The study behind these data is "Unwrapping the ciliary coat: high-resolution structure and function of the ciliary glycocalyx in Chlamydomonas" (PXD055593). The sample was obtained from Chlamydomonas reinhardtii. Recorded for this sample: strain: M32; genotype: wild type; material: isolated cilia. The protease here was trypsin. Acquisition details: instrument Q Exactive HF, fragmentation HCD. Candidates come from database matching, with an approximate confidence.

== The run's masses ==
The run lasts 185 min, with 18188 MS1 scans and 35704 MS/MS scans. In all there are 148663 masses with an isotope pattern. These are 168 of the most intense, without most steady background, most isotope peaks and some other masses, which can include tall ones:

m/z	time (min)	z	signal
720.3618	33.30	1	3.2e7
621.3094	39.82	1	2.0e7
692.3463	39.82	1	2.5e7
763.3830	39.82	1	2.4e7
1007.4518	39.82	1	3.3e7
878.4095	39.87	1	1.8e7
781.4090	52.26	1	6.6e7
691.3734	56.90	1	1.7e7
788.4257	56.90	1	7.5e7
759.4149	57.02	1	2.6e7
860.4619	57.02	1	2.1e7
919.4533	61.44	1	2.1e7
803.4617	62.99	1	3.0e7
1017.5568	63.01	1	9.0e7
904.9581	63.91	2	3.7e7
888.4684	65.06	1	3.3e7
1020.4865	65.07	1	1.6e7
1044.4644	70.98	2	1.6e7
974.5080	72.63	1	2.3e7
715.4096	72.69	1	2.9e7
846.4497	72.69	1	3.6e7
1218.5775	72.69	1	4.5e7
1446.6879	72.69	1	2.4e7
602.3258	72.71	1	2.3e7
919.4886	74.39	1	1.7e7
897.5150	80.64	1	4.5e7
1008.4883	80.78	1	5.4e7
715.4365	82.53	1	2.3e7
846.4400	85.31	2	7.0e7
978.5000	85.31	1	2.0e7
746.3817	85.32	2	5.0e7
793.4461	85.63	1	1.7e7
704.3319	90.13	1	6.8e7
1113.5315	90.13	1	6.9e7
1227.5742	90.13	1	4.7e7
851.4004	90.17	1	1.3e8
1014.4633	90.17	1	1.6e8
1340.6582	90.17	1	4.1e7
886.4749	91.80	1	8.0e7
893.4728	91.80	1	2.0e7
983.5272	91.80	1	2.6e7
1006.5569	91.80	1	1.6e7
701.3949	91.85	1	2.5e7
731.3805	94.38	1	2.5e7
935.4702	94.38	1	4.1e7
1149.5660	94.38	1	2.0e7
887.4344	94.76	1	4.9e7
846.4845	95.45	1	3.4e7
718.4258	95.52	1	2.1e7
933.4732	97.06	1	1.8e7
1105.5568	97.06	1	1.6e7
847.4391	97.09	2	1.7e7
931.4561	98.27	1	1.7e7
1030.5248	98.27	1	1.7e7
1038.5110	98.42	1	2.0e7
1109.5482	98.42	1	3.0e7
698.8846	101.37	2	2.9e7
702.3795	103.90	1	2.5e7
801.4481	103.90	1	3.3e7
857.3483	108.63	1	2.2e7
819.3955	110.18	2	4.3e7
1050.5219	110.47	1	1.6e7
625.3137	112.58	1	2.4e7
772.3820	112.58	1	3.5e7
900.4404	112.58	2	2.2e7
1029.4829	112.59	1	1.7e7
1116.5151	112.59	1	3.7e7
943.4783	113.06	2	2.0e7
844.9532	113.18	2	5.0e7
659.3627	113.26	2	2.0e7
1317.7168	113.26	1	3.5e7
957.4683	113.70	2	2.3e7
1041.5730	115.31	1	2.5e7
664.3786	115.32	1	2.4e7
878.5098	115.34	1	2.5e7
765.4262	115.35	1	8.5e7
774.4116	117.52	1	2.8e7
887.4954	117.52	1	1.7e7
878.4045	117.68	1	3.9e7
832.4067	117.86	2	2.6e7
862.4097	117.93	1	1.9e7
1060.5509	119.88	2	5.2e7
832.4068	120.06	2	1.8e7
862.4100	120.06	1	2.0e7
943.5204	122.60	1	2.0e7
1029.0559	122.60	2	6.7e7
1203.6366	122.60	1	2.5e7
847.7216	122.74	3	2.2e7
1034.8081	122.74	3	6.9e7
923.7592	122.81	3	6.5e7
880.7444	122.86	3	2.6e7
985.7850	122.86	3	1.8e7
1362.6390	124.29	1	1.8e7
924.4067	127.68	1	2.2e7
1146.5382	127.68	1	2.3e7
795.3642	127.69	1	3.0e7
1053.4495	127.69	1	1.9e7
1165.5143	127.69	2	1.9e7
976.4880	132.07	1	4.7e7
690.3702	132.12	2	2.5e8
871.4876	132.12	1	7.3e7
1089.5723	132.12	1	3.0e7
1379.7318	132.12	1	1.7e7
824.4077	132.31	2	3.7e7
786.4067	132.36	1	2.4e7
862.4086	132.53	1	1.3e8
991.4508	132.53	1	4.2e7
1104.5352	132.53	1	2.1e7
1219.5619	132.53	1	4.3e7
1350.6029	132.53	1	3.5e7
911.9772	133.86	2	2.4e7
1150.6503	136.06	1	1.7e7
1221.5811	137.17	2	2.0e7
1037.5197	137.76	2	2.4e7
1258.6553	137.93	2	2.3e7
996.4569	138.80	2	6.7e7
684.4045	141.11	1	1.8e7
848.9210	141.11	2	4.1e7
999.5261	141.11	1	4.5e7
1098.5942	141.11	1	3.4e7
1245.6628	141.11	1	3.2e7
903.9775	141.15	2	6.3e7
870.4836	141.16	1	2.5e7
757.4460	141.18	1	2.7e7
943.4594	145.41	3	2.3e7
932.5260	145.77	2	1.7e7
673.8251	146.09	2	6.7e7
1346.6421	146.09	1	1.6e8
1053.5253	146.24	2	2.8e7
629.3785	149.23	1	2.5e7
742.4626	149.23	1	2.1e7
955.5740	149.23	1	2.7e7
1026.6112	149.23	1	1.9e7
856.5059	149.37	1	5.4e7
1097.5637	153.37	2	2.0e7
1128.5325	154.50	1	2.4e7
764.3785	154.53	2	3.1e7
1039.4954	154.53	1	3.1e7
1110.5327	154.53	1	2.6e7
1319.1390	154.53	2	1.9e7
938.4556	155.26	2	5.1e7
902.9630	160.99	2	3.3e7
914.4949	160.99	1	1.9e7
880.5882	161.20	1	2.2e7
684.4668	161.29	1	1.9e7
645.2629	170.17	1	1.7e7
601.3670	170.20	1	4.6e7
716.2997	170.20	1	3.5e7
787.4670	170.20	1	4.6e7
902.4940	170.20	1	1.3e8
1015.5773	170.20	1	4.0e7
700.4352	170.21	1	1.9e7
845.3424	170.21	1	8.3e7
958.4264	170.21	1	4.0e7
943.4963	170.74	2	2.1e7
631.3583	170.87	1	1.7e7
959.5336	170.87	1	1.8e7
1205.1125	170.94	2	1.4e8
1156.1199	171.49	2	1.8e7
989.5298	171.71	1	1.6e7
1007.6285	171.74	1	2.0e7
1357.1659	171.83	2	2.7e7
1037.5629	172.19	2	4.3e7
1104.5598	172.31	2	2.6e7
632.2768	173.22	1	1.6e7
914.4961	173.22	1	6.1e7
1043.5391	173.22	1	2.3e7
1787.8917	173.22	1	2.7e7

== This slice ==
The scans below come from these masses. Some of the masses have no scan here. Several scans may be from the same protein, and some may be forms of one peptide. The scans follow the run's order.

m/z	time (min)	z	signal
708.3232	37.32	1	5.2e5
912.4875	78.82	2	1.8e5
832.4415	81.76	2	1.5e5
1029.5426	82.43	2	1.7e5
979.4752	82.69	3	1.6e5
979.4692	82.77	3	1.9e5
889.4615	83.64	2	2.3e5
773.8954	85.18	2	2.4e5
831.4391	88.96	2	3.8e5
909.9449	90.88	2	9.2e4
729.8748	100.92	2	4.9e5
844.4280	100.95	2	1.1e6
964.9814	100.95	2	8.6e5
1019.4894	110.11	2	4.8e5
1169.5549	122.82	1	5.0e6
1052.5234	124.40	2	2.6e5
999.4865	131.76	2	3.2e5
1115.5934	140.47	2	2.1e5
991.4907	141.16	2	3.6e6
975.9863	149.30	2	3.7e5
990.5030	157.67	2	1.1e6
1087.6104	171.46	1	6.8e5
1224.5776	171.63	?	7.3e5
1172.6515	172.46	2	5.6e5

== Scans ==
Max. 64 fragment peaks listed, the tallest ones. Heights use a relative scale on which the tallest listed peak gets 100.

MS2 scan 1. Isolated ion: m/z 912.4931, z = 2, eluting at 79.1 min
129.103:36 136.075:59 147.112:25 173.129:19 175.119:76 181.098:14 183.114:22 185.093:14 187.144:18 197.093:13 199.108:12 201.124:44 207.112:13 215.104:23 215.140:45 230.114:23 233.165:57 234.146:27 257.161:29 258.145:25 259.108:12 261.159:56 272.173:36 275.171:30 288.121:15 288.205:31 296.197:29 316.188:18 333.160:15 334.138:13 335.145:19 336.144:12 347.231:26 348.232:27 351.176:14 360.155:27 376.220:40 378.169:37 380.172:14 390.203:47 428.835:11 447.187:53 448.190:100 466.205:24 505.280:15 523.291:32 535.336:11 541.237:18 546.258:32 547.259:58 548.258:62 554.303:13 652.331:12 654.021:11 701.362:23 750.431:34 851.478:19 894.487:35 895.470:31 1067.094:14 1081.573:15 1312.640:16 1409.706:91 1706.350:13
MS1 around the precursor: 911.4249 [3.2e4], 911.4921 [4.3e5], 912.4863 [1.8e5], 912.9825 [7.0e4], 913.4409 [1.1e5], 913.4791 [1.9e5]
Proposed peptide: VTITPSGSTETPVHELR, probability 0.90
Peak annotations:
129.103 36 n/a
136.075 59 n/a
147.112 25 n/a
173.129 19 a2
175.119 76 y1
181.098 14 n/a
183.114 22 b2-H2O
185.093 14 n/a
187.144 18 n/a
197.093 13 n/a
199.108 12 n/a
201.124 44 b2
207.112 13 n/a
215.104 23 n/a
215.140 45 n/a
230.114 23 n/a
233.165 57 n/a
234.146 27 n/a
257.161 29 n/a
258.145 25 n/a
259.108 12 n/a
261.159 56 n/a
272.173 36 n/a
275.171 30 n/a
288.121 15 n/a
288.205 31 y2
296.197 29 b3-H2O
316.188 18 internal-TIT
333.160 15 n/a
334.138 13 n/a
335.145 19 n/a
336.144 12 n/a
347.231 26 n/a
348.232 27 n/a
351.176 14 n/a
360.155 27 n/a
376.220 40 n/a
378.169 37 n/a
380.172 14 n/a
390.203 47 n/a
428.835 11 n/a
447.187 53 n/a
448.190 100 n/a
466.205 24 n/a
505.280 15 n/a
523.291 32 n/a
535.336 11 n/a
541.237 18 n/a
546.258 32 n/a
547.259 58 n/a
548.258 62 n/a
554.303 13 y4
652.331 12 n/a
654.021 11 n/a
701.362 23 n/a
750.431 34 y6
851.478 19 y7
894.487 35 n/a
895.470 31 n/a
1067.094 14 n/a
1081.573 15 y9
1312.640 16 y12
1409.706 91 y13
1706.350 13 n/a

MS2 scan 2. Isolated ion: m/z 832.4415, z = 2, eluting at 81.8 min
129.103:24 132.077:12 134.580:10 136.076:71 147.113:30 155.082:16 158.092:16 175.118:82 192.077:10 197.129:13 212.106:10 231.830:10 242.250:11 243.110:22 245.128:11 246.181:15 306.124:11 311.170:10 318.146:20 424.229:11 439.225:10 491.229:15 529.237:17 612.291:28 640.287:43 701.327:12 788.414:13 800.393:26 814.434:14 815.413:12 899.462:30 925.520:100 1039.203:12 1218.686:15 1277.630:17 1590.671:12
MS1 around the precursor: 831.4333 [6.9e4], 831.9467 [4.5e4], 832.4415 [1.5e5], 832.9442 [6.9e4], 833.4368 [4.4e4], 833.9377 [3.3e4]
Proposed peptide: PGYQGHVPGGVGAIAQR, probability 0.85
Peak annotations:
129.103 24 n/a
132.077 12 n/a
134.580 10 n/a
136.076 71 imm Y
147.113 30 n/a
155.082 16 b2
158.092 16 y1-NH3
175.118 82 y1
192.077 10 n/a
197.129 13 internal-VP
212.106 10 n/a
231.830 10 n/a
242.250 11 n/a
243.110 22 n/a
245.128 11 n/a
246.181 15 n/a
306.124 11 n/a
311.170 10 internal-VPGG
318.146 20 b3
424.229 11 n/a
439.225 10 n/a
491.229 15 n/a
529.237 17 n/a
612.291 28 a6
640.287 43 b6
701.327 12 n/a
788.414 13 n/a
800.393 26 n/a
814.434 14 n/a
815.413 12 n/a
899.462 30 n/a
925.520 100 y10
1039.203 12 n/a
1218.686 15 y13
1277.630 17 n/a
1590.671 12 n/a

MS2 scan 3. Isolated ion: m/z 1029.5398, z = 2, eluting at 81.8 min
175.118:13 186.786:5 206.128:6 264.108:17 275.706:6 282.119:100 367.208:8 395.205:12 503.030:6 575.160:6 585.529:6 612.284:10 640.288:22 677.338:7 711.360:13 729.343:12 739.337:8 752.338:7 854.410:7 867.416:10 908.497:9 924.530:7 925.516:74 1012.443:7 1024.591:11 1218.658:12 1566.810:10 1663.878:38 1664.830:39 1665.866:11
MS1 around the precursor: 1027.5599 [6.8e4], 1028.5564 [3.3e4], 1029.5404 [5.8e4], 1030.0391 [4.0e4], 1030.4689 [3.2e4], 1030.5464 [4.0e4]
Proposed peptide: SGHLPGYQGHVPGGVGAIAQR, probability 0.90
Peak annotations:
175.118 13 y1
186.786 5 n/a
206.128 6 n/a
264.108 17 b3-H2O
275.706 6 n/a
282.119 100 b3
367.208 8 a4
395.205 12 b4
503.030 6 n/a
575.160 6 n/a
585.529 6 n/a
612.284 10 n/a
640.288 22 n/a
677.338 7 n/a
711.360 13 n/a
729.343 12 n/a
739.337 8 n/a
752.338 7 n/a
854.410 7 n/a
867.416 10 n/a
908.497 9 y10-NH3
924.530 7 n/a
925.516 74 y10
1012.443 7 n/a
1024.591 11 y11
1218.658 12 y13
1566.810 10 y16
1663.878 38 y17
1664.830 39 n/a
1665.866 11 n/a

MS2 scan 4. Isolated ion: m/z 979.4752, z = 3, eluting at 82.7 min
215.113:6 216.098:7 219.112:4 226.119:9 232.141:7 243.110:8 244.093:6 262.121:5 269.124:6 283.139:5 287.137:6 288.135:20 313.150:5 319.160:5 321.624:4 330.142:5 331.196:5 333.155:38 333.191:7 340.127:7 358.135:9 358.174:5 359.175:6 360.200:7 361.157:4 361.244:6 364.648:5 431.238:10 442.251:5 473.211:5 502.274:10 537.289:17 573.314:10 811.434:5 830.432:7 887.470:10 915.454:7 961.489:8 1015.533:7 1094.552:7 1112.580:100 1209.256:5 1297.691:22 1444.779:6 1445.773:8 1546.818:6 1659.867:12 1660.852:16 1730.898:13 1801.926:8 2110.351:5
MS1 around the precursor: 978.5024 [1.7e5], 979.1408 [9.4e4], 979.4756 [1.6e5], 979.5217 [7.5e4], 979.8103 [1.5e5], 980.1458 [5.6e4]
Proposed peptide: ANFASGGGADASGAAAGGTFGKPQGSVAAAAGAGR via the M+1 peak, probability 0.90
Peak annotations:
215.113 6 y2-NH3
216.098 7 internal-ASG
219.112 4 internal-FA
226.119 9 internal-PQ
232.141 7 y2
243.110 8 internal-GGGA
244.093 6 internal-GAD
262.121 5 internal-NF
269.124 6 n/a
283.139 5 internal-PQG
287.137 6 internal-ASGA
288.135 20 n/a
313.150 5 n/a
319.160 5 n/a
321.624 4 n/a
330.142 5 n/a
331.196 5 n/a
333.155 38 b3
333.191 7 internal-FGK
340.127 7 n/a
358.135 9 n/a
358.174 5 n/a
359.175 6 n/a
360.200 7 y4
361.157 4 n/a
361.244 6 n/a
364.648 5 n/a
431.238 10 y5
442.251 5 n/a
473.211 5 b5-H2O
502.274 10 y6
537.289 17 n/a
573.314 10 y7
811.434 5 n/a
830.432 7 n/a
887.470 10 y11
915.454 7 n/a
961.489 8 n/a
1015.533 7 y12
1094.552 7 y13-H2O
1112.580 100 y13
1209.256 5 n/a
1297.691 22 y15
1444.779 6 y16
1445.773 8 y16 isotope
1546.818 6 n/a
1659.867 12 y19
1660.852 16 n/a
1730.898 13 y20
1801.926 8 y21
2110.351 5 n/a

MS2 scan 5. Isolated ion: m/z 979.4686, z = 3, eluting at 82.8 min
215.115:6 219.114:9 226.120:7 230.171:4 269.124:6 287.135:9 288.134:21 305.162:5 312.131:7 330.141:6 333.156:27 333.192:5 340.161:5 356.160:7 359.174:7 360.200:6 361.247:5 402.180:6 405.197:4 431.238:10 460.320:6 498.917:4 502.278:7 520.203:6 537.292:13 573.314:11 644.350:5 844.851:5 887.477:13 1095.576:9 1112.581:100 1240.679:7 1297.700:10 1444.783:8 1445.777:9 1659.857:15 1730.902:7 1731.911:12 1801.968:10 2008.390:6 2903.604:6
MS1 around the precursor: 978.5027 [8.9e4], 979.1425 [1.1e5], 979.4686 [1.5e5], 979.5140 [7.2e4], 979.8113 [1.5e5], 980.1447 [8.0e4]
Proposed peptide: ANFASGGGADASGAAAGGTFGKPQGSVAAAAGAGR via the M+1 peak, probability 0.80; or AN[+0.9840]FASGGGADASGAAAGGTFGKPQGSVAAAAGAGR, probability 0.05
The extra dalton could be deamidation or an isotope peak.
Peak annotations for the first candidate:
215.115 6 y2-NH3
219.114 9 internal-FA
226.120 7 internal-PQ
230.171 4 n/a
269.124 6 n/a
287.135 9 internal-ASGA
288.134 21 n/a
305.162 5 a3
312.131 7 n/a
330.141 6 n/a
333.156 27 b3
333.192 5 internal-FGK
340.161 5 n/a
356.160 7 n/a
359.174 7 n/a
360.200 6 y4
361.247 5 n/a
402.180 6 n/a
405.197 4 n/a
431.238 10 y5
460.320 6 n/a
498.917 4 n/a
502.278 7 y6
520.203 6 n/a
537.292 13 n/a
573.314 11 y7
644.350 5 y8
844.851 5 n/a
887.477 13 y11
1095.576 9 n/a
1112.581 100 y13
1240.679 7 y14
1297.700 10 y15
1444.783 8 y16
1445.777 9 y16 isotope
1659.857 15 y19
1730.902 7 y20
1731.911 12 y20 isotope
1801.968 10 n/a
2008.390 6 n/a
2903.604 6 n/a

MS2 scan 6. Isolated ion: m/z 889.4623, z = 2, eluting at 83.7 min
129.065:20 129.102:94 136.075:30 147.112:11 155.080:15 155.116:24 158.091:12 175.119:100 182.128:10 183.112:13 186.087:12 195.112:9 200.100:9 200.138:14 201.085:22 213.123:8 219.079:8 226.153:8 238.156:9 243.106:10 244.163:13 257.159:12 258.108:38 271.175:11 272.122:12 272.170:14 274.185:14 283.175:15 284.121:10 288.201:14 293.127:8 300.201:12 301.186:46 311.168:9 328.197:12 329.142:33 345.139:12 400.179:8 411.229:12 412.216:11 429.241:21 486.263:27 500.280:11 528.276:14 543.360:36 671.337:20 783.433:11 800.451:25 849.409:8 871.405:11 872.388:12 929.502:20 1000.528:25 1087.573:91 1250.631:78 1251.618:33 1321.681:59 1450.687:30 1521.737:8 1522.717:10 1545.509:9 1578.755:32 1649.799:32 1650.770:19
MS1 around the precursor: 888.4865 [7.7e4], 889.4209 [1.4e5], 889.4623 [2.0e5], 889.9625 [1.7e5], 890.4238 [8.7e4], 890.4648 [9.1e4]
Proposed peptide: KAGAEAYSAEQEAAILR, probability 0.99
Peak annotations:
129.065 20 internal-AG
129.102 94 n/a
136.075 30 imm Y
147.112 11 n/a
155.080 15 n/a
155.116 24 n/a
158.091 12 y1-NH3
175.119 100 y1
182.128 10 b2-H2O
183.112 13 b2-NH3
186.087 12 n/a
195.112 9 n/a
200.100 9 internal-AGA
200.138 14 b2
201.085 22 internal-AE
213.123 8 n/a
219.079 8 n/a
226.153 8 n/a
238.156 9 n/a
243.106 10 n/a
244.163 13 n/a
257.159 12 b3
258.108 38 internal-EQ
271.175 11 y2-NH3
272.122 12 internal-AEA
272.170 14 n/a
274.185 14 n/a
283.175 15 n/a
284.121 10 n/a
288.201 14 y2
293.127 8 n/a
300.201 12 a4
301.186 46 n/a
311.168 9 b4-NH3
328.197 12 b4
329.142 33 internal-AEQ
345.139 12 n/a
400.179 8 internal-QEAA
411.229 12 n/a
412.216 11 n/a
429.241 21 n/a
486.263 27 n/a
500.280 11 a6
528.276 14 b6
543.360 36 y5
671.337 20 n/a
783.433 11 y7-NH3
800.451 25 y7
849.409 8 b9
871.405 11 n/a
872.388 12 n/a
929.502 20 y8
1000.528 25 y9
1087.573 91 y10
1250.631 78 y11
1251.618 33 n/a
1321.681 59 y12
1450.687 30 n/a
1521.737 8 y14
1522.717 10 n/a
1545.509 9 n/a
1578.755 32 y15
1649.799 32 y16
1650.770 19 n/a

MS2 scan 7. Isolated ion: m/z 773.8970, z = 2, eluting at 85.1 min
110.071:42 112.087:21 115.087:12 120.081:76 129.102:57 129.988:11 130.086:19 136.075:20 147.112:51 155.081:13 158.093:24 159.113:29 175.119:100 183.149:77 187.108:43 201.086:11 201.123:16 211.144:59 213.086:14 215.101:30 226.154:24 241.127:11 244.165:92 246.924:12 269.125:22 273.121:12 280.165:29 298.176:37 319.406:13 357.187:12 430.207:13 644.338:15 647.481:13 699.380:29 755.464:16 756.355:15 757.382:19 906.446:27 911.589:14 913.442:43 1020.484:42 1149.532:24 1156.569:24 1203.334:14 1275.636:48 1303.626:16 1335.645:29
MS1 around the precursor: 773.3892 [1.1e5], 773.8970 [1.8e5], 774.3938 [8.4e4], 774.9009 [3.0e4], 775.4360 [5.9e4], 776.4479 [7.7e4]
Proposed peptide: DVATTRPGDGVSFPK, probability 0.90
Peak annotations:
110.071 42 n/a
112.087 21 imm R-NH3
115.087 12 n/a
120.081 76 imm F
129.102 57 y1-H2O
129.988 11 n/a
130.086 19 y1-NH3
136.075 20 n/a
147.112 51 y1
155.081 13 n/a
158.093 24 n/a
159.113 29 n/a
175.119 100 n/a
183.149 77 n/a
187.108 43 a2
201.086 11 n/a
201.123 16 n/a
211.144 59 n/a
213.086 14 n/a
215.101 30 b2
226.154 24 y2-H2O
241.127 11 n/a
244.165 92 y2
246.924 12 n/a
269.125 22 n/a
273.121 12 n/a
280.165 29 n/a
298.176 37 n/a
319.406 13 n/a
357.187 12 n/a
430.207 13 n/a
644.338 15 b6
647.481 13 n/a
699.380 29 n/a
755.464 16 n/a
756.355 15 n/a
757.382 19 n/a
906.446 27 n/a
911.589 14 n/a
913.442 43 b9
1020.484 42 n/a
1149.532 24 n/a
1156.569 24 b12
1203.334 14 n/a
1275.636 48 a13
1303.626 16 b13
1335.645 29 n/a

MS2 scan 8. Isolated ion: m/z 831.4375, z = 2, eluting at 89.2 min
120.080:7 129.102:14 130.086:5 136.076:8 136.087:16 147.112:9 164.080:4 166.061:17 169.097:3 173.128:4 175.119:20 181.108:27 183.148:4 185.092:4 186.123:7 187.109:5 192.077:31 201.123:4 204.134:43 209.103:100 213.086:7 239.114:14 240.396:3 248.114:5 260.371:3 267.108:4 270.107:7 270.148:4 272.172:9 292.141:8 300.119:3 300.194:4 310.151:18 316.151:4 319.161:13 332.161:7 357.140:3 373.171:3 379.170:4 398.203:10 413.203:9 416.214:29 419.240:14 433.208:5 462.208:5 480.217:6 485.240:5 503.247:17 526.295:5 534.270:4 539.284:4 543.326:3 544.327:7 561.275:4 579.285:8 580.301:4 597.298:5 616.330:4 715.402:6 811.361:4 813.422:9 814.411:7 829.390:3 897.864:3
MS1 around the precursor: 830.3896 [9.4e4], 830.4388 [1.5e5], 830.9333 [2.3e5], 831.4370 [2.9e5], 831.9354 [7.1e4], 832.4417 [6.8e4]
Proposed peptide: AHTSTVYSVVLSPDGK via the M+1 peak, probability 0.99
Peak annotations:
120.080 7 n/a
129.102 14 y1-H2O
130.086 5 y1-NH3
136.076 8 imm Y
136.087 16 n/a
147.112 9 y1
164.080 4 n/a
166.061 17 n/a
169.097 3 n/a
173.128 4 internal-TV-CO
175.119 20 n/a
181.108 27 a2
183.148 4 n/a
185.092 4 internal-SP
186.123 7 y2-H2O
187.109 5 y2-NH3
192.077 31 n/a
201.123 4 internal-TV
204.134 43 y2
209.103 100 b2
213.086 7 internal-PD
239.114 14 internal-HT
240.396 3 n/a
248.114 5 n/a
260.371 3 n/a
267.108 4 n/a
270.107 7 internal-PDG
270.148 4 n/a
272.172 9 n/a
292.141 8 b3-H2O
300.119 3 internal-SPD
300.194 4 internal-VLS
310.151 18 b3
316.151 4 n/a
319.161 13 y3
332.161 7 n/a
357.140 3 internal-SPDG
373.171 3 n/a
379.170 4 b4-H2O
398.203 10 y4-H2O
413.203 9 internal-LSPD
416.214 29 y4
419.240 14 n/a
433.208 5 n/a
462.208 5 n/a
480.217 6 b5-H2O
485.240 5 y5-H2O
503.247 17 y5
526.295 5 n/a
534.270 4 n/a
539.284 4 n/a
543.326 3 n/a
544.327 7 n/a
561.275 4 n/a
579.285 8 b6-H2O
580.301 4 n/a
597.298 5 b6
616.330 4 y6
715.402 6 y7
811.361 4 n/a
813.422 9 n/a
814.411 7 n/a
829.390 3 b8-H2O
897.864 3 n/a

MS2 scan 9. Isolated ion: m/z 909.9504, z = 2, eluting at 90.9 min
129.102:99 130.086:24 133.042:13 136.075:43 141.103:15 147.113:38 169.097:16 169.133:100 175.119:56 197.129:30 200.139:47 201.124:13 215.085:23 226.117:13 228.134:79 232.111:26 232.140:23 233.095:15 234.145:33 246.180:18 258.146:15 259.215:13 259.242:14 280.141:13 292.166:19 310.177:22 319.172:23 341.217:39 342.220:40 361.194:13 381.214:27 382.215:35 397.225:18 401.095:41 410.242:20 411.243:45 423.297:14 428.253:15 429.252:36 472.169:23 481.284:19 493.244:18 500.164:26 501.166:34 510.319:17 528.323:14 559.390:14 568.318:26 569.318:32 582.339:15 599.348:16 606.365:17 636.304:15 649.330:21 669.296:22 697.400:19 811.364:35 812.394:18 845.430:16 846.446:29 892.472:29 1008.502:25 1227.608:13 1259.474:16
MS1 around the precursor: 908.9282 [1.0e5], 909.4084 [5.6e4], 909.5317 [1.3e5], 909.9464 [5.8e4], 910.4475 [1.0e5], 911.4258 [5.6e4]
Proposed peptide: MTLEGHAAPVYGVC[+57.0215]VSK, probability 0.99
Peak annotations:
129.102 99 y1-H2O
130.086 24 y1-NH3
133.042 13 imm C(cam)
136.075 43 imm Y
141.103 15 n/a
147.113 38 y1
169.097 16 n/a
169.133 100 n/a
175.119 56 n/a
197.129 30 n/a
200.139 47 n/a
201.124 13 n/a
215.085 23 b2-H2O
226.117 13 n/a
228.134 79 n/a
232.111 26 n/a
232.140 23 n/a
233.095 15 b2
234.145 33 y2
246.180 18 n/a
258.146 15 n/a
259.215 13 n/a
259.242 14 n/a
280.141 13 n/a
292.166 19 n/a
310.177 22 n/a
319.172 23 n/a
341.217 39 n/a
342.220 40 n/a
361.194 13 n/a
381.214 27 n/a
382.215 35 n/a
397.225 18 n/a
401.095 41 n/a
410.242 20 n/a
411.243 45 n/a
423.297 14 n/a
428.253 15 n/a
429.252 36 n/a
472.169 23 n/a
481.284 19 n/a
493.244 18 y4
500.164 26 n/a
501.166 34 n/a
510.319 17 n/a
528.323 14 n/a
559.390 14 n/a
568.318 26 n/a
569.318 32 n/a
582.339 15 n/a
599.348 16 n/a
606.365 17 n/a
636.304 15 n/a
649.330 21 y6
669.296 22 b6
697.400 19 n/a
811.364 35 b8
812.394 18 y7
845.430 16 n/a
846.446 29 n/a
892.472 29 n/a
1008.502 25 y9
1227.608 13 n/a
1259.474 16 n/a

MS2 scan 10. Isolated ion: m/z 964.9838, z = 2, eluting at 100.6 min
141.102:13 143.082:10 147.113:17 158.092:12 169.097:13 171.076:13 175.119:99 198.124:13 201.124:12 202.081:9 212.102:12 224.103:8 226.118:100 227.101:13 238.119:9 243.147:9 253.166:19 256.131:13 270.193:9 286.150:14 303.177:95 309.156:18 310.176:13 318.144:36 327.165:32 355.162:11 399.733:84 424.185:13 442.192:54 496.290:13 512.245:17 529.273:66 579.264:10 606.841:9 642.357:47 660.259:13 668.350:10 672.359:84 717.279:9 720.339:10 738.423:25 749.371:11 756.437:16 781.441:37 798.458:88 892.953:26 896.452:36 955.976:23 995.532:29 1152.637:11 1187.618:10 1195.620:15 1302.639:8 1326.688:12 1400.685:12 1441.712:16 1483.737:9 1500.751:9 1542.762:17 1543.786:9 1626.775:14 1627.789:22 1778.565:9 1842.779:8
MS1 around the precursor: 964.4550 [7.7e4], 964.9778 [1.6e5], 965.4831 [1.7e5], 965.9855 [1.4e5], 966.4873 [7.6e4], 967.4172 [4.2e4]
Proposed peptide: GSPQTDMSLVDLRPEQR, probability 0.99
Peak annotations:
141.102 13 n/a
143.082 10 n/a
147.113 17 n/a
158.092 12 y1-NH3
169.097 13 n/a
171.076 13 n/a
175.119 99 y1
198.124 13 internal-PQ-CO
201.124 12 internal-SL
202.081 9 n/a
212.102 12 n/a
224.103 8 b3-H2O
226.118 100 internal-PQ
227.101 13 internal-PE
238.119 9 n/a
243.147 9 n/a
253.166 19 n/a
256.131 13 n/a
270.193 9 internal-LR
286.150 14 y2-NH3
303.177 95 y2
309.156 18 internal-PQT-H2O
310.176 13 n/a
318.144 36 n/a
327.165 32 internal-PQT
355.162 11 internal-PEQ
399.733 84 n/a
424.185 13 n/a
442.192 54 internal-PQTD
496.290 13 internal-LRPE
512.245 17 y4-NH3
529.273 66 y4
579.264 10 n/a
606.841 9 y10 2+
642.357 47 n/a
660.259 13 n/a
668.350 10 y5-NH3
672.359 84 y11 2+
717.279 9 n/a
720.339 10 n/a
738.423 25 n/a
749.371 11 b14 2+
756.437 16 n/a
781.441 37 n/a
798.458 88 y6
892.953 26 y15 2+
896.452 36 y7-NH3
955.976 23 precursor-H2O 2+
995.532 29 y8-NH3
1152.637 11 n/a
1187.618 10 n/a
1195.620 15 n/a
1302.639 8 n/a
1326.688 12 y11-NH3
1400.685 12 b13
1441.712 16 y12-NH3
1483.737 9 n/a
1500.751 9 n/a
1542.762 17 y13-NH3
1543.786 9 n/a
1626.775 14 b15
1627.789 22 b15 isotope
1778.565 9 n/a
1842.779 8 n/a

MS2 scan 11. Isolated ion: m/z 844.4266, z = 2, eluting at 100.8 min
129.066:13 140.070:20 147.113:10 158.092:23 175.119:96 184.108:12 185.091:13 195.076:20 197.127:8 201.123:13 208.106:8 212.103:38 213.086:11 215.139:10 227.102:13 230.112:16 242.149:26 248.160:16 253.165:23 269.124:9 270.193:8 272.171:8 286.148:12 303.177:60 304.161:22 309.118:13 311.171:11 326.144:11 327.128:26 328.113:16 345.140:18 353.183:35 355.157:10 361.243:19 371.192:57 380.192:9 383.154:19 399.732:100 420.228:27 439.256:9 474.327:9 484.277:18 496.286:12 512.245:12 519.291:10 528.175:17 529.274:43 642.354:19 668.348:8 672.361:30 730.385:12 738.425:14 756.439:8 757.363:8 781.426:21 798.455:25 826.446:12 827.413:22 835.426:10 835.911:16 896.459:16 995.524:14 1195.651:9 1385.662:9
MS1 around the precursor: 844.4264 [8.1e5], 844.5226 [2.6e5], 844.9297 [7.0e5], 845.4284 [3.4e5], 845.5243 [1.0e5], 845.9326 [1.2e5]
Against scan 10, this peptide measures about 241.11 Da lighter. The two peak together, so the shorter may have broken off the longer in the ion source. Recurring here: scan 10's y1, y2, y4, y6 and y11 2+. Shifted by that mass: scan 10's b15 to 1385.662 (b12 here).
Proposed peptide: QTDMSLVDLRPEQR, probability 0.90
Peak annotations:
129.066 13 n/a
140.070 20 n/a
147.113 10 n/a
158.092 23 y1-NH3
175.119 96 y1
184.108 12 n/a
185.091 13 n/a
195.076 20 n/a
197.127 8 n/a
201.123 13 internal-SL
208.106 8 n/a
212.103 38 b2-H2O
213.086 11 b2-NH3
215.139 10 n/a
227.102 13 internal-PE
230.112 16 b2
242.149 26 n/a
248.160 16 n/a
253.165 23 n/a
269.124 9 n/a
270.193 8 internal-LR
272.171 8 n/a
286.148 12 y2-NH3
303.177 60 y2
304.161 22 n/a
309.118 13 n/a
311.171 11 n/a
326.144 11 n/a
327.128 26 b3-H2O
328.113 16 b3-NH3
345.140 18 b3
353.183 35 n/a
355.157 10 internal-PEQ
361.243 19 n/a
371.192 57 n/a
380.192 9 n/a
383.154 19 n/a
399.732 100 n/a
420.228 27 n/a
439.256 9 n/a
474.327 9 n/a
484.277 18 n/a
496.286 12 internal-LRPE
512.245 12 y4-NH3
519.291 10 n/a
528.175 17 n/a
529.274 43 y4
642.354 19 n/a
668.348 8 y5-NH3
672.361 30 y11 2+
730.385 12 n/a
738.425 14 n/a
756.439 8 n/a
757.363 8 b13 2+
781.426 21 y6-NH3
798.455 25 y6
826.446 12 n/a
827.413 22 n/a
835.426 10 precursor-H2O 2+
835.911 16 precursor-NH3 2+
896.459 16 y7-NH3
995.524 14 y8-NH3
1195.651 9 y10-NH3
1385.662 9 b12

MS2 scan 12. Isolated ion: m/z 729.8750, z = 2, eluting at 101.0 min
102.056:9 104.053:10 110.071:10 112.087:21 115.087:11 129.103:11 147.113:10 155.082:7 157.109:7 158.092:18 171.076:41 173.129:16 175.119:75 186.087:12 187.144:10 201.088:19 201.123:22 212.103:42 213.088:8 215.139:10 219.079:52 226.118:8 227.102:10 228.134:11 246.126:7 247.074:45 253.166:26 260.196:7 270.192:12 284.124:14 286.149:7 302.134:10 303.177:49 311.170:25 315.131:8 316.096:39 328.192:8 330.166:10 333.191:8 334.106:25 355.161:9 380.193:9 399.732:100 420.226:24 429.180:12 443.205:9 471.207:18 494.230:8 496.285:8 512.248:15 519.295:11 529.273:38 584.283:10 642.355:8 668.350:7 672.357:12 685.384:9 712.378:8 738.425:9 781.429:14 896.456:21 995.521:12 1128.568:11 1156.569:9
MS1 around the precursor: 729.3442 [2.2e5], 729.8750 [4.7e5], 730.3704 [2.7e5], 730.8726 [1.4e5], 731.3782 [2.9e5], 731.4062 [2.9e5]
Against scan 11, the neutral mass is about 229.10 Da lighter. Shared peaks include that scan's y1, y2, y4 and y11 2+. Moved by the same mass: that scan's b12 to 1156.569 (b10 here).
Proposed peptide: DMSLVDLRPEQR, probability 0.99
Peak annotations:
102.056 9 imm E
104.053 10 imm M
110.071 10 n/a
112.087 21 imm R-NH3
115.087 11 n/a
129.103 11 n/a
147.113 10 n/a
155.082 7 n/a
157.109 7 y1-H2O
158.092 18 y1-NH3
171.076 41 n/a
173.129 16 internal-SL-CO
175.119 75 y1
186.087 12 n/a
187.144 10 n/a
201.088 19 n/a
201.123 22 internal-SL
212.103 42 n/a
213.088 8 n/a
215.139 10 n/a
219.079 52 a2
226.118 8 n/a
227.102 10 internal-PE
228.134 11 n/a
246.126 7 n/a
247.074 45 b2
253.166 26 n/a
260.196 7 n/a
270.192 12 internal-LR
284.124 14 n/a
286.149 7 y2-NH3
302.134 10 n/a
303.177 49 y2
311.170 25 n/a
315.131 8 n/a
316.096 39 b3-H2O
328.192 8 n/a
330.166 10 n/a
333.191 8 n/a
334.106 25 b3
355.161 9 internal-PEQ
380.193 9 n/a
399.732 100 y6 2+
420.226 24 n/a
429.180 12 b4-H2O
443.205 9 n/a
471.207 18 n/a
494.230 8 n/a
496.285 8 internal-LRPE
512.248 15 y4-NH3
519.295 11 n/a
529.273 38 y4
584.283 10 n/a
642.355 8 n/a
668.350 7 y5-NH3
672.357 12 y11 2+
685.384 9 n/a
712.378 8 n/a
738.425 9 n/a
781.429 14 y6-NH3
896.456 21 y7-NH3
995.521 12 y8-NH3
1128.568 11 a10
1156.569 9 b10

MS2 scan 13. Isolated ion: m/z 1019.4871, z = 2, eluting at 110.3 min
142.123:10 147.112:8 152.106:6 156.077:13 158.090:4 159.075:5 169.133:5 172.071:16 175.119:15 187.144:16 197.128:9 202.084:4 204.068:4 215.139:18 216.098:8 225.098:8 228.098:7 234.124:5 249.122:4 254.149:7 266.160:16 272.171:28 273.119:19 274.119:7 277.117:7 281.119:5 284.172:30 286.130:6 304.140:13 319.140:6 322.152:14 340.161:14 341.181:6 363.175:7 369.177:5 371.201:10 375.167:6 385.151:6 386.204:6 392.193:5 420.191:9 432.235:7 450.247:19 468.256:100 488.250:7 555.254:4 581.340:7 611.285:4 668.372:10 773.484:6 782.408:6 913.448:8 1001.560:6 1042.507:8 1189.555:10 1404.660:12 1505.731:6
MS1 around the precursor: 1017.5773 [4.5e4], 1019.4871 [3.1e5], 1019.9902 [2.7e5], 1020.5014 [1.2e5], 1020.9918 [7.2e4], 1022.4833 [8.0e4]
Proposed peptide: LTGNFTSQFEMNSLPSHK, probability 0.99
Peak annotations:
142.123 10 n/a
147.112 8 y1
152.106 6 n/a
156.077 13 n/a
158.090 4 n/a
159.075 5 internal-TG
169.133 5 n/a
172.071 16 internal-GN
175.119 15 n/a
187.144 16 a2
197.128 9 b2-H2O
202.084 4 internal-NS
204.068 4 n/a
215.139 18 b2
216.098 8 internal-SQ
225.098 8 internal-SH
228.098 7 n/a
234.124 5 n/a
249.122 4 internal-FT
254.149 7 b3-H2O
266.160 16 y2-H2O
272.171 28 n/a
273.119 19 internal-TGN
274.119 7 n/a
277.117 7 internal-FE
281.119 5 n/a
284.172 30 y2
286.130 6 n/a
304.140 13 internal-PSH-H2O
319.140 6 internal-GNF
322.152 14 internal-PSH
340.161 14 n/a
341.181 6 n/a
363.175 7 n/a
369.177 5 b4-NH3
371.201 10 y3
375.167 6 n/a
385.151 6 n/a
386.204 6 b4
392.193 5 n/a
420.191 9 internal-TGNF
432.235 7 n/a
450.247 19 y4-H2O
468.256 100 y4
488.250 7 n/a
555.254 4 n/a
581.340 7 y5
611.285 4 n/a
668.372 10 y6
773.484 6 n/a
782.408 6 y7
913.448 8 y8
1001.560 6 n/a
1042.507 8 y9
1189.555 10 y10
1404.660 12 y12
1505.731 6 n/a

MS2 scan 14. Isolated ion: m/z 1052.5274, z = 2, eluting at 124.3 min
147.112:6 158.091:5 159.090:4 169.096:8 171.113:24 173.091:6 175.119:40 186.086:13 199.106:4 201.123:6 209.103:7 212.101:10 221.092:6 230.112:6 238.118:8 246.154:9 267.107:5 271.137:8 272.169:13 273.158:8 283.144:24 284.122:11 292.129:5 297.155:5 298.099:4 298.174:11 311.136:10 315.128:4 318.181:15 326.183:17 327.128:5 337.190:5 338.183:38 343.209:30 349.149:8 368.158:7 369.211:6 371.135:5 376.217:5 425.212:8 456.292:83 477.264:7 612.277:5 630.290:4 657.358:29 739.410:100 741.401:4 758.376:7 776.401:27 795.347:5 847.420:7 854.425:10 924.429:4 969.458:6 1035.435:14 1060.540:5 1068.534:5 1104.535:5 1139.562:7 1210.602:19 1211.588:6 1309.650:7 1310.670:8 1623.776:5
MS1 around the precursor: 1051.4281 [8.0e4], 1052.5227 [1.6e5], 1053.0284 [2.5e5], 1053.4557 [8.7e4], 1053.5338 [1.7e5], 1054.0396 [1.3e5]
Proposed peptide: AVFYGQEVAAVDDPADLPAR, probability 0.99
Peak annotations:
147.112 6 n/a
158.091 5 y1-NH3
159.090 4 n/a
169.096 8 internal-PA
171.113 24 b2
173.091 6 n/a
175.119 40 y1
186.086 13 internal-GQ
199.106 4 n/a
201.123 6 n/a
209.103 7 n/a
212.101 10 n/a
221.092 6 internal-YG
230.112 6 n/a
238.118 8 n/a
246.154 9 y2
267.107 5 n/a
271.137 8 n/a
272.169 13 n/a
273.158 8 n/a
283.144 24 internal-FY-CO
284.122 11 internal-DPA
292.129 5 n/a
297.155 5 n/a
298.099 4 n/a
298.174 11 n/a
311.136 10 internal-FY
315.128 4 internal-GQE
318.181 15 b3
326.183 17 y3-NH3
327.128 5 n/a
337.190 5 n/a
338.183 38 n/a
343.209 30 y3
349.149 8 internal-YGQ
368.158 7 internal-FYG
369.211 6 n/a
371.135 5 n/a
376.217 5 n/a
425.212 8 n/a
456.292 83 y4
477.264 7 n/a
612.277 5 n/a
630.290 4 n/a
657.358 29 n/a
739.410 100 y7
741.401 4 n/a
758.376 7 n/a
776.401 27 n/a
795.347 5 n/a
847.420 7 n/a
854.425 10 y8
924.429 4 n/a
969.458 6 y9
1035.435 14 n/a
1060.540 5 n/a
1068.534 5 y10
1104.535 5 n/a
1139.562 7 y11
1210.602 19 y12
1211.588 6 n/a
1309.650 7 y13
1310.670 8 n/a
1623.776 5 y16
Probably co-isolated: AAQTALTVGSTAWAPMATGTAK [z=2] - y1 (147.112), y4 (376.217), y5 (477.264), b7 (657.358), y8 (776.401)

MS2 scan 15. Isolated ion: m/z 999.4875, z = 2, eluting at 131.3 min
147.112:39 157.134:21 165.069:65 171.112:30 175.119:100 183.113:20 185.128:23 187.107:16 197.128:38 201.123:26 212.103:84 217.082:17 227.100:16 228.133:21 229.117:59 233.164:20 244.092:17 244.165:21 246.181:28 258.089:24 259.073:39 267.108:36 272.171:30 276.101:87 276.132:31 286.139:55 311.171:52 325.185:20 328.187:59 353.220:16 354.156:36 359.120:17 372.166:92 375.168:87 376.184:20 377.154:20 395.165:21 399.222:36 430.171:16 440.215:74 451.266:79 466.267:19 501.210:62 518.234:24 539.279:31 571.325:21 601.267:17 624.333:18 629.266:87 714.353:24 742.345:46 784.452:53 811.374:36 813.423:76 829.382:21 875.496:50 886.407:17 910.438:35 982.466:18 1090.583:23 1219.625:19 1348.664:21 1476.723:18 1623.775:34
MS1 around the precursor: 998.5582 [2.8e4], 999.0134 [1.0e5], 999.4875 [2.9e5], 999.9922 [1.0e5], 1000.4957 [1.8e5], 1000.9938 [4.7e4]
Proposed peptide: M[+15.9949]QVFQEESQPVIDYLR, probability 0.99
Peak annotations:
147.112 39 n/a
157.134 21 n/a
165.069 65 n/a
171.112 30 n/a
175.119 100 y1
183.113 20 n/a
185.128 23 n/a
187.107 16 n/a
197.128 38 n/a
201.123 26 n/a
212.103 84 b2-CH4SO
217.082 17 n/a
227.100 16 n/a
228.133 21 n/a
229.117 59 n/a
233.164 20 n/a
244.092 17 n/a
244.165 21 n/a
246.181 28 n/a
258.089 24 b2-H2O
259.073 39 b2-NH3
267.108 36 n/a
272.171 30 n/a
276.101 87 b2
276.132 31 n/a
286.139 55 n/a
311.171 52 b3-CH4SO
325.185 20 internal-QPV
328.187 59 internal-VID
353.220 16 n/a
354.156 36 n/a
359.120 17 n/a
372.166 92 n/a
375.168 87 b3
376.184 20 n/a
377.154 20 n/a
395.165 21 n/a
399.222 36 n/a
430.171 16 n/a
440.215 74 n/a
451.266 79 y3
466.267 19 n/a
501.210 62 n/a
518.234 24 n/a
539.279 31 n/a
571.325 21 n/a
601.267 17 n/a
624.333 18 n/a
629.266 87 n/a
714.353 24 n/a
742.345 46 n/a
784.452 53 n/a
811.374 36 n/a
813.423 76 n/a
829.382 21 n/a
875.496 50 y7
886.407 17 n/a
910.438 35 n/a
982.466 18 n/a
1090.583 23 y9
1219.625 19 y10
1348.664 21 y11
1476.723 18 y12
1623.775 34 y13

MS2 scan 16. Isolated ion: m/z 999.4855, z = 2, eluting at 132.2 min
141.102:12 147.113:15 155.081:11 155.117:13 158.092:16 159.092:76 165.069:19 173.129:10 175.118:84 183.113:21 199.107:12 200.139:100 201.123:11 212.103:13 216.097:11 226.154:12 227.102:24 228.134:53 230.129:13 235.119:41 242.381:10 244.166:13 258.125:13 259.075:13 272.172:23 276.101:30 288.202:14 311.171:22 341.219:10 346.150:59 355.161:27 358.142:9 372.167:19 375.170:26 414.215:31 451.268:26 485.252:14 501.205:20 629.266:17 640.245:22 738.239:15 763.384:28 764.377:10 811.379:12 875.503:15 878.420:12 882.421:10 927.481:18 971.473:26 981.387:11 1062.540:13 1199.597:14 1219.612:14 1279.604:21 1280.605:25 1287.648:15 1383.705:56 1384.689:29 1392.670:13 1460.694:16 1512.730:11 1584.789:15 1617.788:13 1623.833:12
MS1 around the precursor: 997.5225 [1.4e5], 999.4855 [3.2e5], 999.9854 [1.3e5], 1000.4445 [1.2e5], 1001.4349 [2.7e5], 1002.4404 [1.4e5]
Same precursor as scan 15. The peaks in common include scan 15's b2, b3, y1, y3, y7 and y10.
Proposed peptide: M[+15.9949]QVFQEESQPVIDYLR, probability 0.90
Peak annotations:
141.102 12 n/a
147.113 15 n/a
155.081 11 n/a
155.117 13 n/a
158.092 16 y1-NH3
159.092 76 n/a
165.069 19 n/a
173.129 10 n/a
175.118 84 y1
183.113 21 n/a
199.107 12 n/a
200.139 100 n/a
201.123 11 n/a
212.103 13 b2-CH4SO
216.097 11 n/a
226.154 12 n/a
227.102 24 n/a
228.134 53 n/a
230.129 13 n/a
235.119 41 n/a
242.381 10 n/a
244.166 13 n/a
258.125 13 n/a
259.075 13 b2-NH3
272.172 23 n/a
276.101 30 b2
288.202 14 y2
311.171 22 b3-CH4SO
341.219 10 n/a
346.150 59 n/a
355.161 27 n/a
358.142 9 b3-NH3
372.167 19 n/a
375.170 26 b3
414.215 31 n/a
451.268 26 y3
485.252 14 n/a
501.205 20 n/a
629.266 17 n/a
640.245 22 n/a
738.239 15 n/a
763.384 28 n/a
764.377 10 n/a
811.379 12 n/a
875.503 15 y7
878.420 12 n/a
882.421 10 n/a
927.481 18 n/a
971.473 26 n/a
981.387 11 n/a
1062.540 13 n/a
1199.597 14 n/a
1219.612 14 y10
1279.604 21 n/a
1280.605 25 n/a
1287.648 15 n/a
1383.705 56 n/a
1384.689 29 n/a
1392.670 13 n/a
1460.694 16 n/a
1512.730 11 n/a
1584.789 15 n/a
1617.788 13 n/a
1623.833 12 y13

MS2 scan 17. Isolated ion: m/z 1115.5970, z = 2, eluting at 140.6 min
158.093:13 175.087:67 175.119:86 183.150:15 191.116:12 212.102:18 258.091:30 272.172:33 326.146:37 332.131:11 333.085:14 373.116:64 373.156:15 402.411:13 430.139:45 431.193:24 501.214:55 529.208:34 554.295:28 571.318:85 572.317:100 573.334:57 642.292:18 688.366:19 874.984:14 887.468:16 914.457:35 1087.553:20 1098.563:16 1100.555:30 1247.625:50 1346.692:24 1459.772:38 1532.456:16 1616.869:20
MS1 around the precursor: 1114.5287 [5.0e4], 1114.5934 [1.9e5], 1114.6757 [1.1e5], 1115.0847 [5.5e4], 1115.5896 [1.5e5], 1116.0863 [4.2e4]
Proposed peptide: IKPC[+57.0215]DGVLVFSVPEDVAVER via the M+1 peak, probability 0.90
Peak annotations:
158.093 13 y1-NH3
175.087 67 n/a
175.119 86 y1
183.150 15 n/a
191.116 12 n/a
212.102 18 n/a
258.091 30 n/a
272.172 33 n/a
326.146 37 n/a
332.131 11 n/a
333.085 14 internal-C[+57.0215]DG
373.116 64 internal-PC[+57.0215]D
373.156 15 n/a
402.411 13 n/a
430.139 45 internal-PC[+57.0215]DG
431.193 24 n/a
501.214 55 internal-KPC[+57.0215]D
529.208 34 internal-PC[+57.0215]DGV
554.295 28 n/a
571.318 85 n/a
572.317 100 n/a
573.334 57 y5
642.292 18 internal-PC[+57.0215]DGVL
688.366 19 y6
874.984 14 n/a
887.468 16 n/a
914.457 35 y8
1087.553 20 n/a
1098.563 16 n/a
1100.555 30 y10
1247.625 50 y11
1346.692 24 y12
1459.772 38 y13
1532.456 16 n/a
1616.869 20 n/a

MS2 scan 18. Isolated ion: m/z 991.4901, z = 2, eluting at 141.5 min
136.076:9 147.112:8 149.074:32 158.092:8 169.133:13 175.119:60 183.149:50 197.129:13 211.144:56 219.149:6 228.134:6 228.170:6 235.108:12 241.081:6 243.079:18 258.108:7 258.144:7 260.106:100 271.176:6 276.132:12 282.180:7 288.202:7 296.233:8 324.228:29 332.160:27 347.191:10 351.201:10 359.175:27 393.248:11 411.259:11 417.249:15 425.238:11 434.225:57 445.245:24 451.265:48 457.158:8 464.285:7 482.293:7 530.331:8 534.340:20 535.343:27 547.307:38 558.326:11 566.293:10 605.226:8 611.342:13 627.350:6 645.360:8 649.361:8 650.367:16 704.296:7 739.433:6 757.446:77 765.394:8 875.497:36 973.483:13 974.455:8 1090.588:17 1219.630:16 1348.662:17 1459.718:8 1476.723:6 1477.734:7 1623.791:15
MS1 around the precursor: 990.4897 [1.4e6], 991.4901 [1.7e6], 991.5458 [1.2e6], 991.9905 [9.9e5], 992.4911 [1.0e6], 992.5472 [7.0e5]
Against scan 16, this peptide measures about 15.99 Da lighter. Shared peaks include scan 16's y1, y2, y3, y7 and y10. Moved by the same mass: scan 16's b2 to 260.106, b3 to 359.175.
Proposed peptide: MQVFQEESQPVIDYLR, probability 0.99
Peak annotations:
136.076 9 imm Y
147.112 8 n/a
149.074 32 n/a
158.092 8 y1-NH3
169.133 13 n/a
175.119 60 y1
183.149 50 n/a
197.129 13 n/a
211.144 56 n/a
219.149 6 n/a
228.134 6 n/a
228.170 6 n/a
235.108 12 n/a
241.081 6 n/a
243.079 18 b2-NH3
258.108 7 n/a
258.144 7 n/a
260.106 100 b2
271.176 6 y2-NH3
276.132 12 n/a
282.180 7 n/a
288.202 7 y2
296.233 8 n/a
324.228 29 n/a
332.160 27 n/a
347.191 10 n/a
351.201 10 n/a
359.175 27 b3
393.248 11 n/a
411.259 11 n/a
417.249 15 n/a
425.238 11 internal-PVID
434.225 57 n/a
445.245 24 n/a
451.265 48 y3
457.158 8 n/a
464.285 7 n/a
482.293 7 n/a
530.331 8 n/a
534.340 20 n/a
535.343 27 n/a
547.307 38 n/a
558.326 11 n/a
566.293 10 y4
605.226 8 n/a
611.342 13 n/a
627.350 6 n/a
645.360 8 n/a
649.361 8 n/a
650.367 16 n/a
704.296 7 n/a
739.433 6 n/a
757.446 77 n/a
765.394 8 n/a
875.497 36 y7
973.483 13 n/a
974.455 8 n/a
1090.588 17 y9
1219.630 16 y10
1348.662 17 y11
1459.718 8 n/a
1476.723 6 y12
1477.734 7 y12 isotope
1623.791 15 y13

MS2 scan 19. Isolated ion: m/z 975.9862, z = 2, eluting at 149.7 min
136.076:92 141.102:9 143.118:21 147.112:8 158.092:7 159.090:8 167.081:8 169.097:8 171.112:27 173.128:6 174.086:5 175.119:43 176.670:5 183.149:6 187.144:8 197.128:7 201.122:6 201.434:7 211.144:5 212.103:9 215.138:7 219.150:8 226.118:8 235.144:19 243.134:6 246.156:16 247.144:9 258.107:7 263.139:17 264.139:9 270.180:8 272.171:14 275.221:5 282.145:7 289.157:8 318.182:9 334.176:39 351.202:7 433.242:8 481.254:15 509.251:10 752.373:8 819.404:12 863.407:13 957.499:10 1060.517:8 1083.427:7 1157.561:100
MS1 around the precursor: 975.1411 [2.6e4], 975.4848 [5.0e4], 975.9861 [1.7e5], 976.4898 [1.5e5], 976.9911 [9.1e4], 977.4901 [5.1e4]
Proposed peptide: AVYVFVDPPSMQELEAR, probability 0.90
Peak annotations:
136.076 92 imm Y
141.102 9 n/a
143.118 21 a2
147.112 8 n/a
158.092 7 y1-NH3
159.090 8 n/a
167.081 8 n/a
169.097 8 n/a
171.112 27 b2
173.128 6 n/a
174.086 5 n/a
175.119 43 y1
176.670 5 n/a
183.149 6 n/a
187.144 8 n/a
197.128 7 n/a
201.122 6 n/a
201.434 7 n/a
211.144 5 n/a
212.103 9 n/a
215.138 7 internal-EL-CO
219.150 8 internal-VF-CO
226.118 8 n/a
235.144 19 internal-VY-CO
243.134 6 internal-EL
246.156 16 y2
247.144 9 internal-VF
258.107 7 internal-QE
263.139 17 internal-VY
264.139 9 n/a
270.180 8 n/a
272.171 14 n/a
275.221 5 n/a
282.145 7 internal-PPS
289.157 8 n/a
318.182 9 n/a
334.176 39 b3
351.202 7 n/a
433.242 8 b4
481.254 15 n/a
509.251 10 n/a
752.373 8 n/a
819.404 12 n/a
863.407 13 n/a
957.499 10 n/a
1060.517 8 y9
1083.427 7 n/a
1157.561 100 y10

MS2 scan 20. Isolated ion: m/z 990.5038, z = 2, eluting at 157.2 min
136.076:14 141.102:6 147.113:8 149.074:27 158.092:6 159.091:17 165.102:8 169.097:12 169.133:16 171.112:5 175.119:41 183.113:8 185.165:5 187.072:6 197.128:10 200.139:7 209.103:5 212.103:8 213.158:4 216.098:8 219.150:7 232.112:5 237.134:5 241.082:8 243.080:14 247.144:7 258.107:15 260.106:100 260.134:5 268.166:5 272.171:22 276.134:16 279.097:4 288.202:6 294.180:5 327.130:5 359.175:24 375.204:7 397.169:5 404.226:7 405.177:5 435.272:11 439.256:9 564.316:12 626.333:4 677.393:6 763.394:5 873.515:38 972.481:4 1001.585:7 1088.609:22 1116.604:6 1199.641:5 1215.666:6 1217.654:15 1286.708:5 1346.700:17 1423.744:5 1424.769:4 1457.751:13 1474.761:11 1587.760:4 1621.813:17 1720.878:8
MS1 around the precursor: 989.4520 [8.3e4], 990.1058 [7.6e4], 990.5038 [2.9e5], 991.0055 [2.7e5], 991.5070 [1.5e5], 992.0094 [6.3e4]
Proposed peptide: MQVFQEESQPVIEFLR, probability 0.99
Peak annotations:
136.076 14 n/a
141.102 6 n/a
147.113 8 n/a
149.074 27 n/a
158.092 6 y1-NH3
159.091 17 n/a
165.102 8 n/a
169.097 12 n/a
169.133 16 internal-PV-CO
171.112 5 n/a
175.119 41 y1
183.113 8 n/a
185.165 5 internal-VI-CO
187.072 6 n/a
197.128 10 internal-PV
200.139 7 n/a
209.103 5 n/a
212.103 8 n/a
213.158 4 internal-VI
216.098 8 internal-SQ
219.150 7 internal-VF-CO
232.112 5 a2
237.134 5 n/a
241.082 8 n/a
243.080 14 b2-NH3
247.144 7 internal-VF
258.107 15 internal-QE
260.106 100 b2
260.134 5 n/a
268.166 5 n/a
272.171 22 n/a
276.134 16 internal-FQ
279.097 4 n/a
288.202 6 y2
294.180 5 n/a
327.130 5 n/a
359.175 24 b3
375.204 7 internal-QVF
397.169 5 n/a
404.226 7 n/a
405.177 5 internal-FQE
435.272 11 y3
439.256 9 internal-PVIE
564.316 12 y4
626.333 4 n/a
677.393 6 y5
763.394 5 n/a
873.515 38 y7
972.481 4 n/a
1001.585 7 y8
1088.609 22 y9
1116.604 6 n/a
1199.641 5 y10-H2O
1215.666 6 n/a
1217.654 15 y10
1286.708 5 n/a
1346.700 17 y11
1423.744 5 n/a
1424.769 4 n/a
1457.751 13 y12-NH3
1474.761 11 y12
1587.760 4 n/a
1621.813 17 y13
1720.878 8 y14

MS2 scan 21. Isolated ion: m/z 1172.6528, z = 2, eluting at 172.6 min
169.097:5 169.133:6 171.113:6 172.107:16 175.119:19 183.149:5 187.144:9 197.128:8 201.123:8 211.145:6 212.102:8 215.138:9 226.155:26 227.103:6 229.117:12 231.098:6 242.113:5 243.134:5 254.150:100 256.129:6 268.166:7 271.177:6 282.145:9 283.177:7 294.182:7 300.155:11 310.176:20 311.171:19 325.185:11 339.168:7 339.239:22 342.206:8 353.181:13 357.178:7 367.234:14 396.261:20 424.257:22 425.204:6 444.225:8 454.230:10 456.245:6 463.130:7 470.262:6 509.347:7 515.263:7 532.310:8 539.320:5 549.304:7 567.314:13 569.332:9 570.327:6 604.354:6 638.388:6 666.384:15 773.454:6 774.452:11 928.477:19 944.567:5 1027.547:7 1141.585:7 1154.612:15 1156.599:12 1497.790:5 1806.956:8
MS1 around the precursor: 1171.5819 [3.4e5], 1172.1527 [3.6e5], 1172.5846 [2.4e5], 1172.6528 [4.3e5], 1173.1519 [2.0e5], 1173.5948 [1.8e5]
Proposed peptide: GIPGVIPPSATLVFDVELLDYK via the M+1 peak, probability 0.90
Peak annotations:
169.097 5 n/a
169.133 6 n/a
171.113 6 b2
172.107 16 n/a
175.119 19 n/a
183.149 5 n/a
187.144 9 n/a
197.128 8 n/a
201.123 8 n/a
211.145 6 n/a
212.102 8 n/a
215.138 9 n/a
226.155 26 n/a
227.103 6 n/a
229.117 12 n/a
231.098 6 n/a
242.113 5 n/a
243.134 5 n/a
254.150 100 n/a
256.129 6 n/a
268.166 7 b3
271.177 6 n/a
282.145 9 n/a
283.177 7 n/a
294.182 7 n/a
300.155 11 n/a
310.176 20 y2
311.171 19 n/a
325.185 11 b4
339.168 7 n/a
339.239 22 n/a
342.206 8 n/a
353.181 13 n/a
357.178 7 n/a
367.234 14 n/a
396.261 20 a5
424.257 22 b5
425.204 6 y3
444.225 8 n/a
454.230 10 n/a
456.245 6 n/a
463.130 7 n/a
470.262 6 n/a
509.347 7 n/a
515.263 7 n/a
532.310 8 n/a
539.320 5 n/a
549.304 7 n/a
567.314 13 n/a
569.332 9 n/a
570.327 6 n/a
604.354 6 n/a
638.388 6 n/a
666.384 15 n/a
773.454 6 n/a
774.452 11 n/a
928.477 19 n/a
944.567 5 n/a
1027.547 7 n/a
1141.585 7 y9
1154.612 15 n/a
1156.599 12 n/a
1497.790 5 n/a
1806.956 8 y16

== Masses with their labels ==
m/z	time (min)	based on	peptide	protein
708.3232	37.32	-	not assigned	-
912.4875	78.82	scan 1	VTITPSGSTETPVHELR	TmcB/TmcC TPR repeats domain-containing protein (A0A2K3E4W9)
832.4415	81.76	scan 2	PGYQGHVPGGVGAIAQR	Uncharacterized protein (A8JF23)
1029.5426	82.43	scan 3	SGHLPGYQGHVPGGVGAIAQR	Uncharacterized protein (A8JF23)
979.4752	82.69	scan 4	ANFASGGGADASGAAAGGTFGKPQGSVAAAAGAGR via the M+1 peak	TmcB/TmcC TPR repeats domain-containing protein (A0A2K3E4W9)
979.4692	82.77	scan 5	ANFASGGGADASGAAAGGTFGKPQGSVAAAAGAGR via the M+1 peak (uncertain)	TmcB/TmcC TPR repeats domain-containing protein (A0A2K3E4W9)
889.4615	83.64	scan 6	KAGAEAYSAEQEAAILR	Guanylate kinase 1 (A0A2K3DHS7)
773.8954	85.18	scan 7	DVATTRPGDGVSFPK	peptidylprolyl isomerase (A8HUK0)
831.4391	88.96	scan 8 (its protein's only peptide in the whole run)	AHTSTVYSVVLSPDGK via the M+1 peak	Uncharacterized protein (A0A2K3D611) (rests on one peptide)
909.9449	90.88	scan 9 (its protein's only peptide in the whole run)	MTLEGHAAPVYGVC[+57.0215]VSK	Uncharacterized protein (A0A2K3D611) (rests on one peptide)
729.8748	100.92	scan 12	DMSLVDLRPEQR	Uncharacterized protein (A8JF23)
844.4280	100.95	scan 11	QTDMSLVDLRPEQR	Uncharacterized protein (A8JF23)
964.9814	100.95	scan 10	GSPQTDMSLVDLRPEQR	Uncharacterized protein (A8JF23)
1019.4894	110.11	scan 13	LTGNFTSQFEMNSLPSHK	Uncharacterized protein (A8JF23)
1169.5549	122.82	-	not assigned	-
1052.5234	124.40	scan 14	AVFYGQEVAAVDDPADLPAR	TmcB/TmcC TPR repeats domain-containing protein (A0A2K3E4W9)
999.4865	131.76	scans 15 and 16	M[+15.9949]QVFQEESQPVIDYLR	Guanylate kinase 1 (A0A2K3DHS7)
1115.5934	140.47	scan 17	IKPC[+57.0215]DGVLVFSVPEDVAVER via the M+1 peak	Guanylate kinase 1 (A0A2K3DHS7)
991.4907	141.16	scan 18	MQVFQEESQPVIDYLR	Guanylate kinase 1 (A0A2K3DHS7)
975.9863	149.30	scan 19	AVYVFVDPPSMQELEAR	Guanylate kinase 1 (A0A2K3DHS7)
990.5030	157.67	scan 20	MQVFQEESQPVIEFLR	Guanylate kinase 1 (A0A2K3DHS7)
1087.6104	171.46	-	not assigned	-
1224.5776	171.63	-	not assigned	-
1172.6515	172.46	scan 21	GIPGVIPPSATLVFDVELLDYK via the M+1 peak	peptidylprolyl isomerase (A8HUK0)

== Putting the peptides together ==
- Scans 1, 4, 5 and 14: 3 peptides of TmcB/TmcC TPR repeats domain-containing protein (CHLRE_01g004157v5, A0A2K3E4W9). These scans cover residues 868-884, 2049-2083 and 2261-2280 of its 2562 residues.
- Scans 2, 3, 10, 11, 12 and 13: 6 peptides of Uncharacterized protein (CHLRE_11g467561v5, A8JF23). These scans cover residues 35-52, 60-80 and 101-117 of its 146 residues.
- Scans 6, 15, 16, 17, 18, 19 and 20: 5 peptides of Guanylate kinase 1 (CHLRE_08g377350v5, A0A2K3DHS7). These scans cover residues 47-66, 88-103, 376-391, 622-638 and 873-889 of its 1090 residues.
- Scans 7 and 21: 2 peptides of peptidylprolyl isomerase (CHLRE_13g586300v5, A8HUK0). These scans cover residues 4-18 and 87-108 of its 108 residues.
- Scans 8 and 9: 2 peptides of Uncharacterized protein (CHLRE_12g552900v5, A0A2K3D611). These scans cover residues 134-150 and 180-195 of its 347 residues.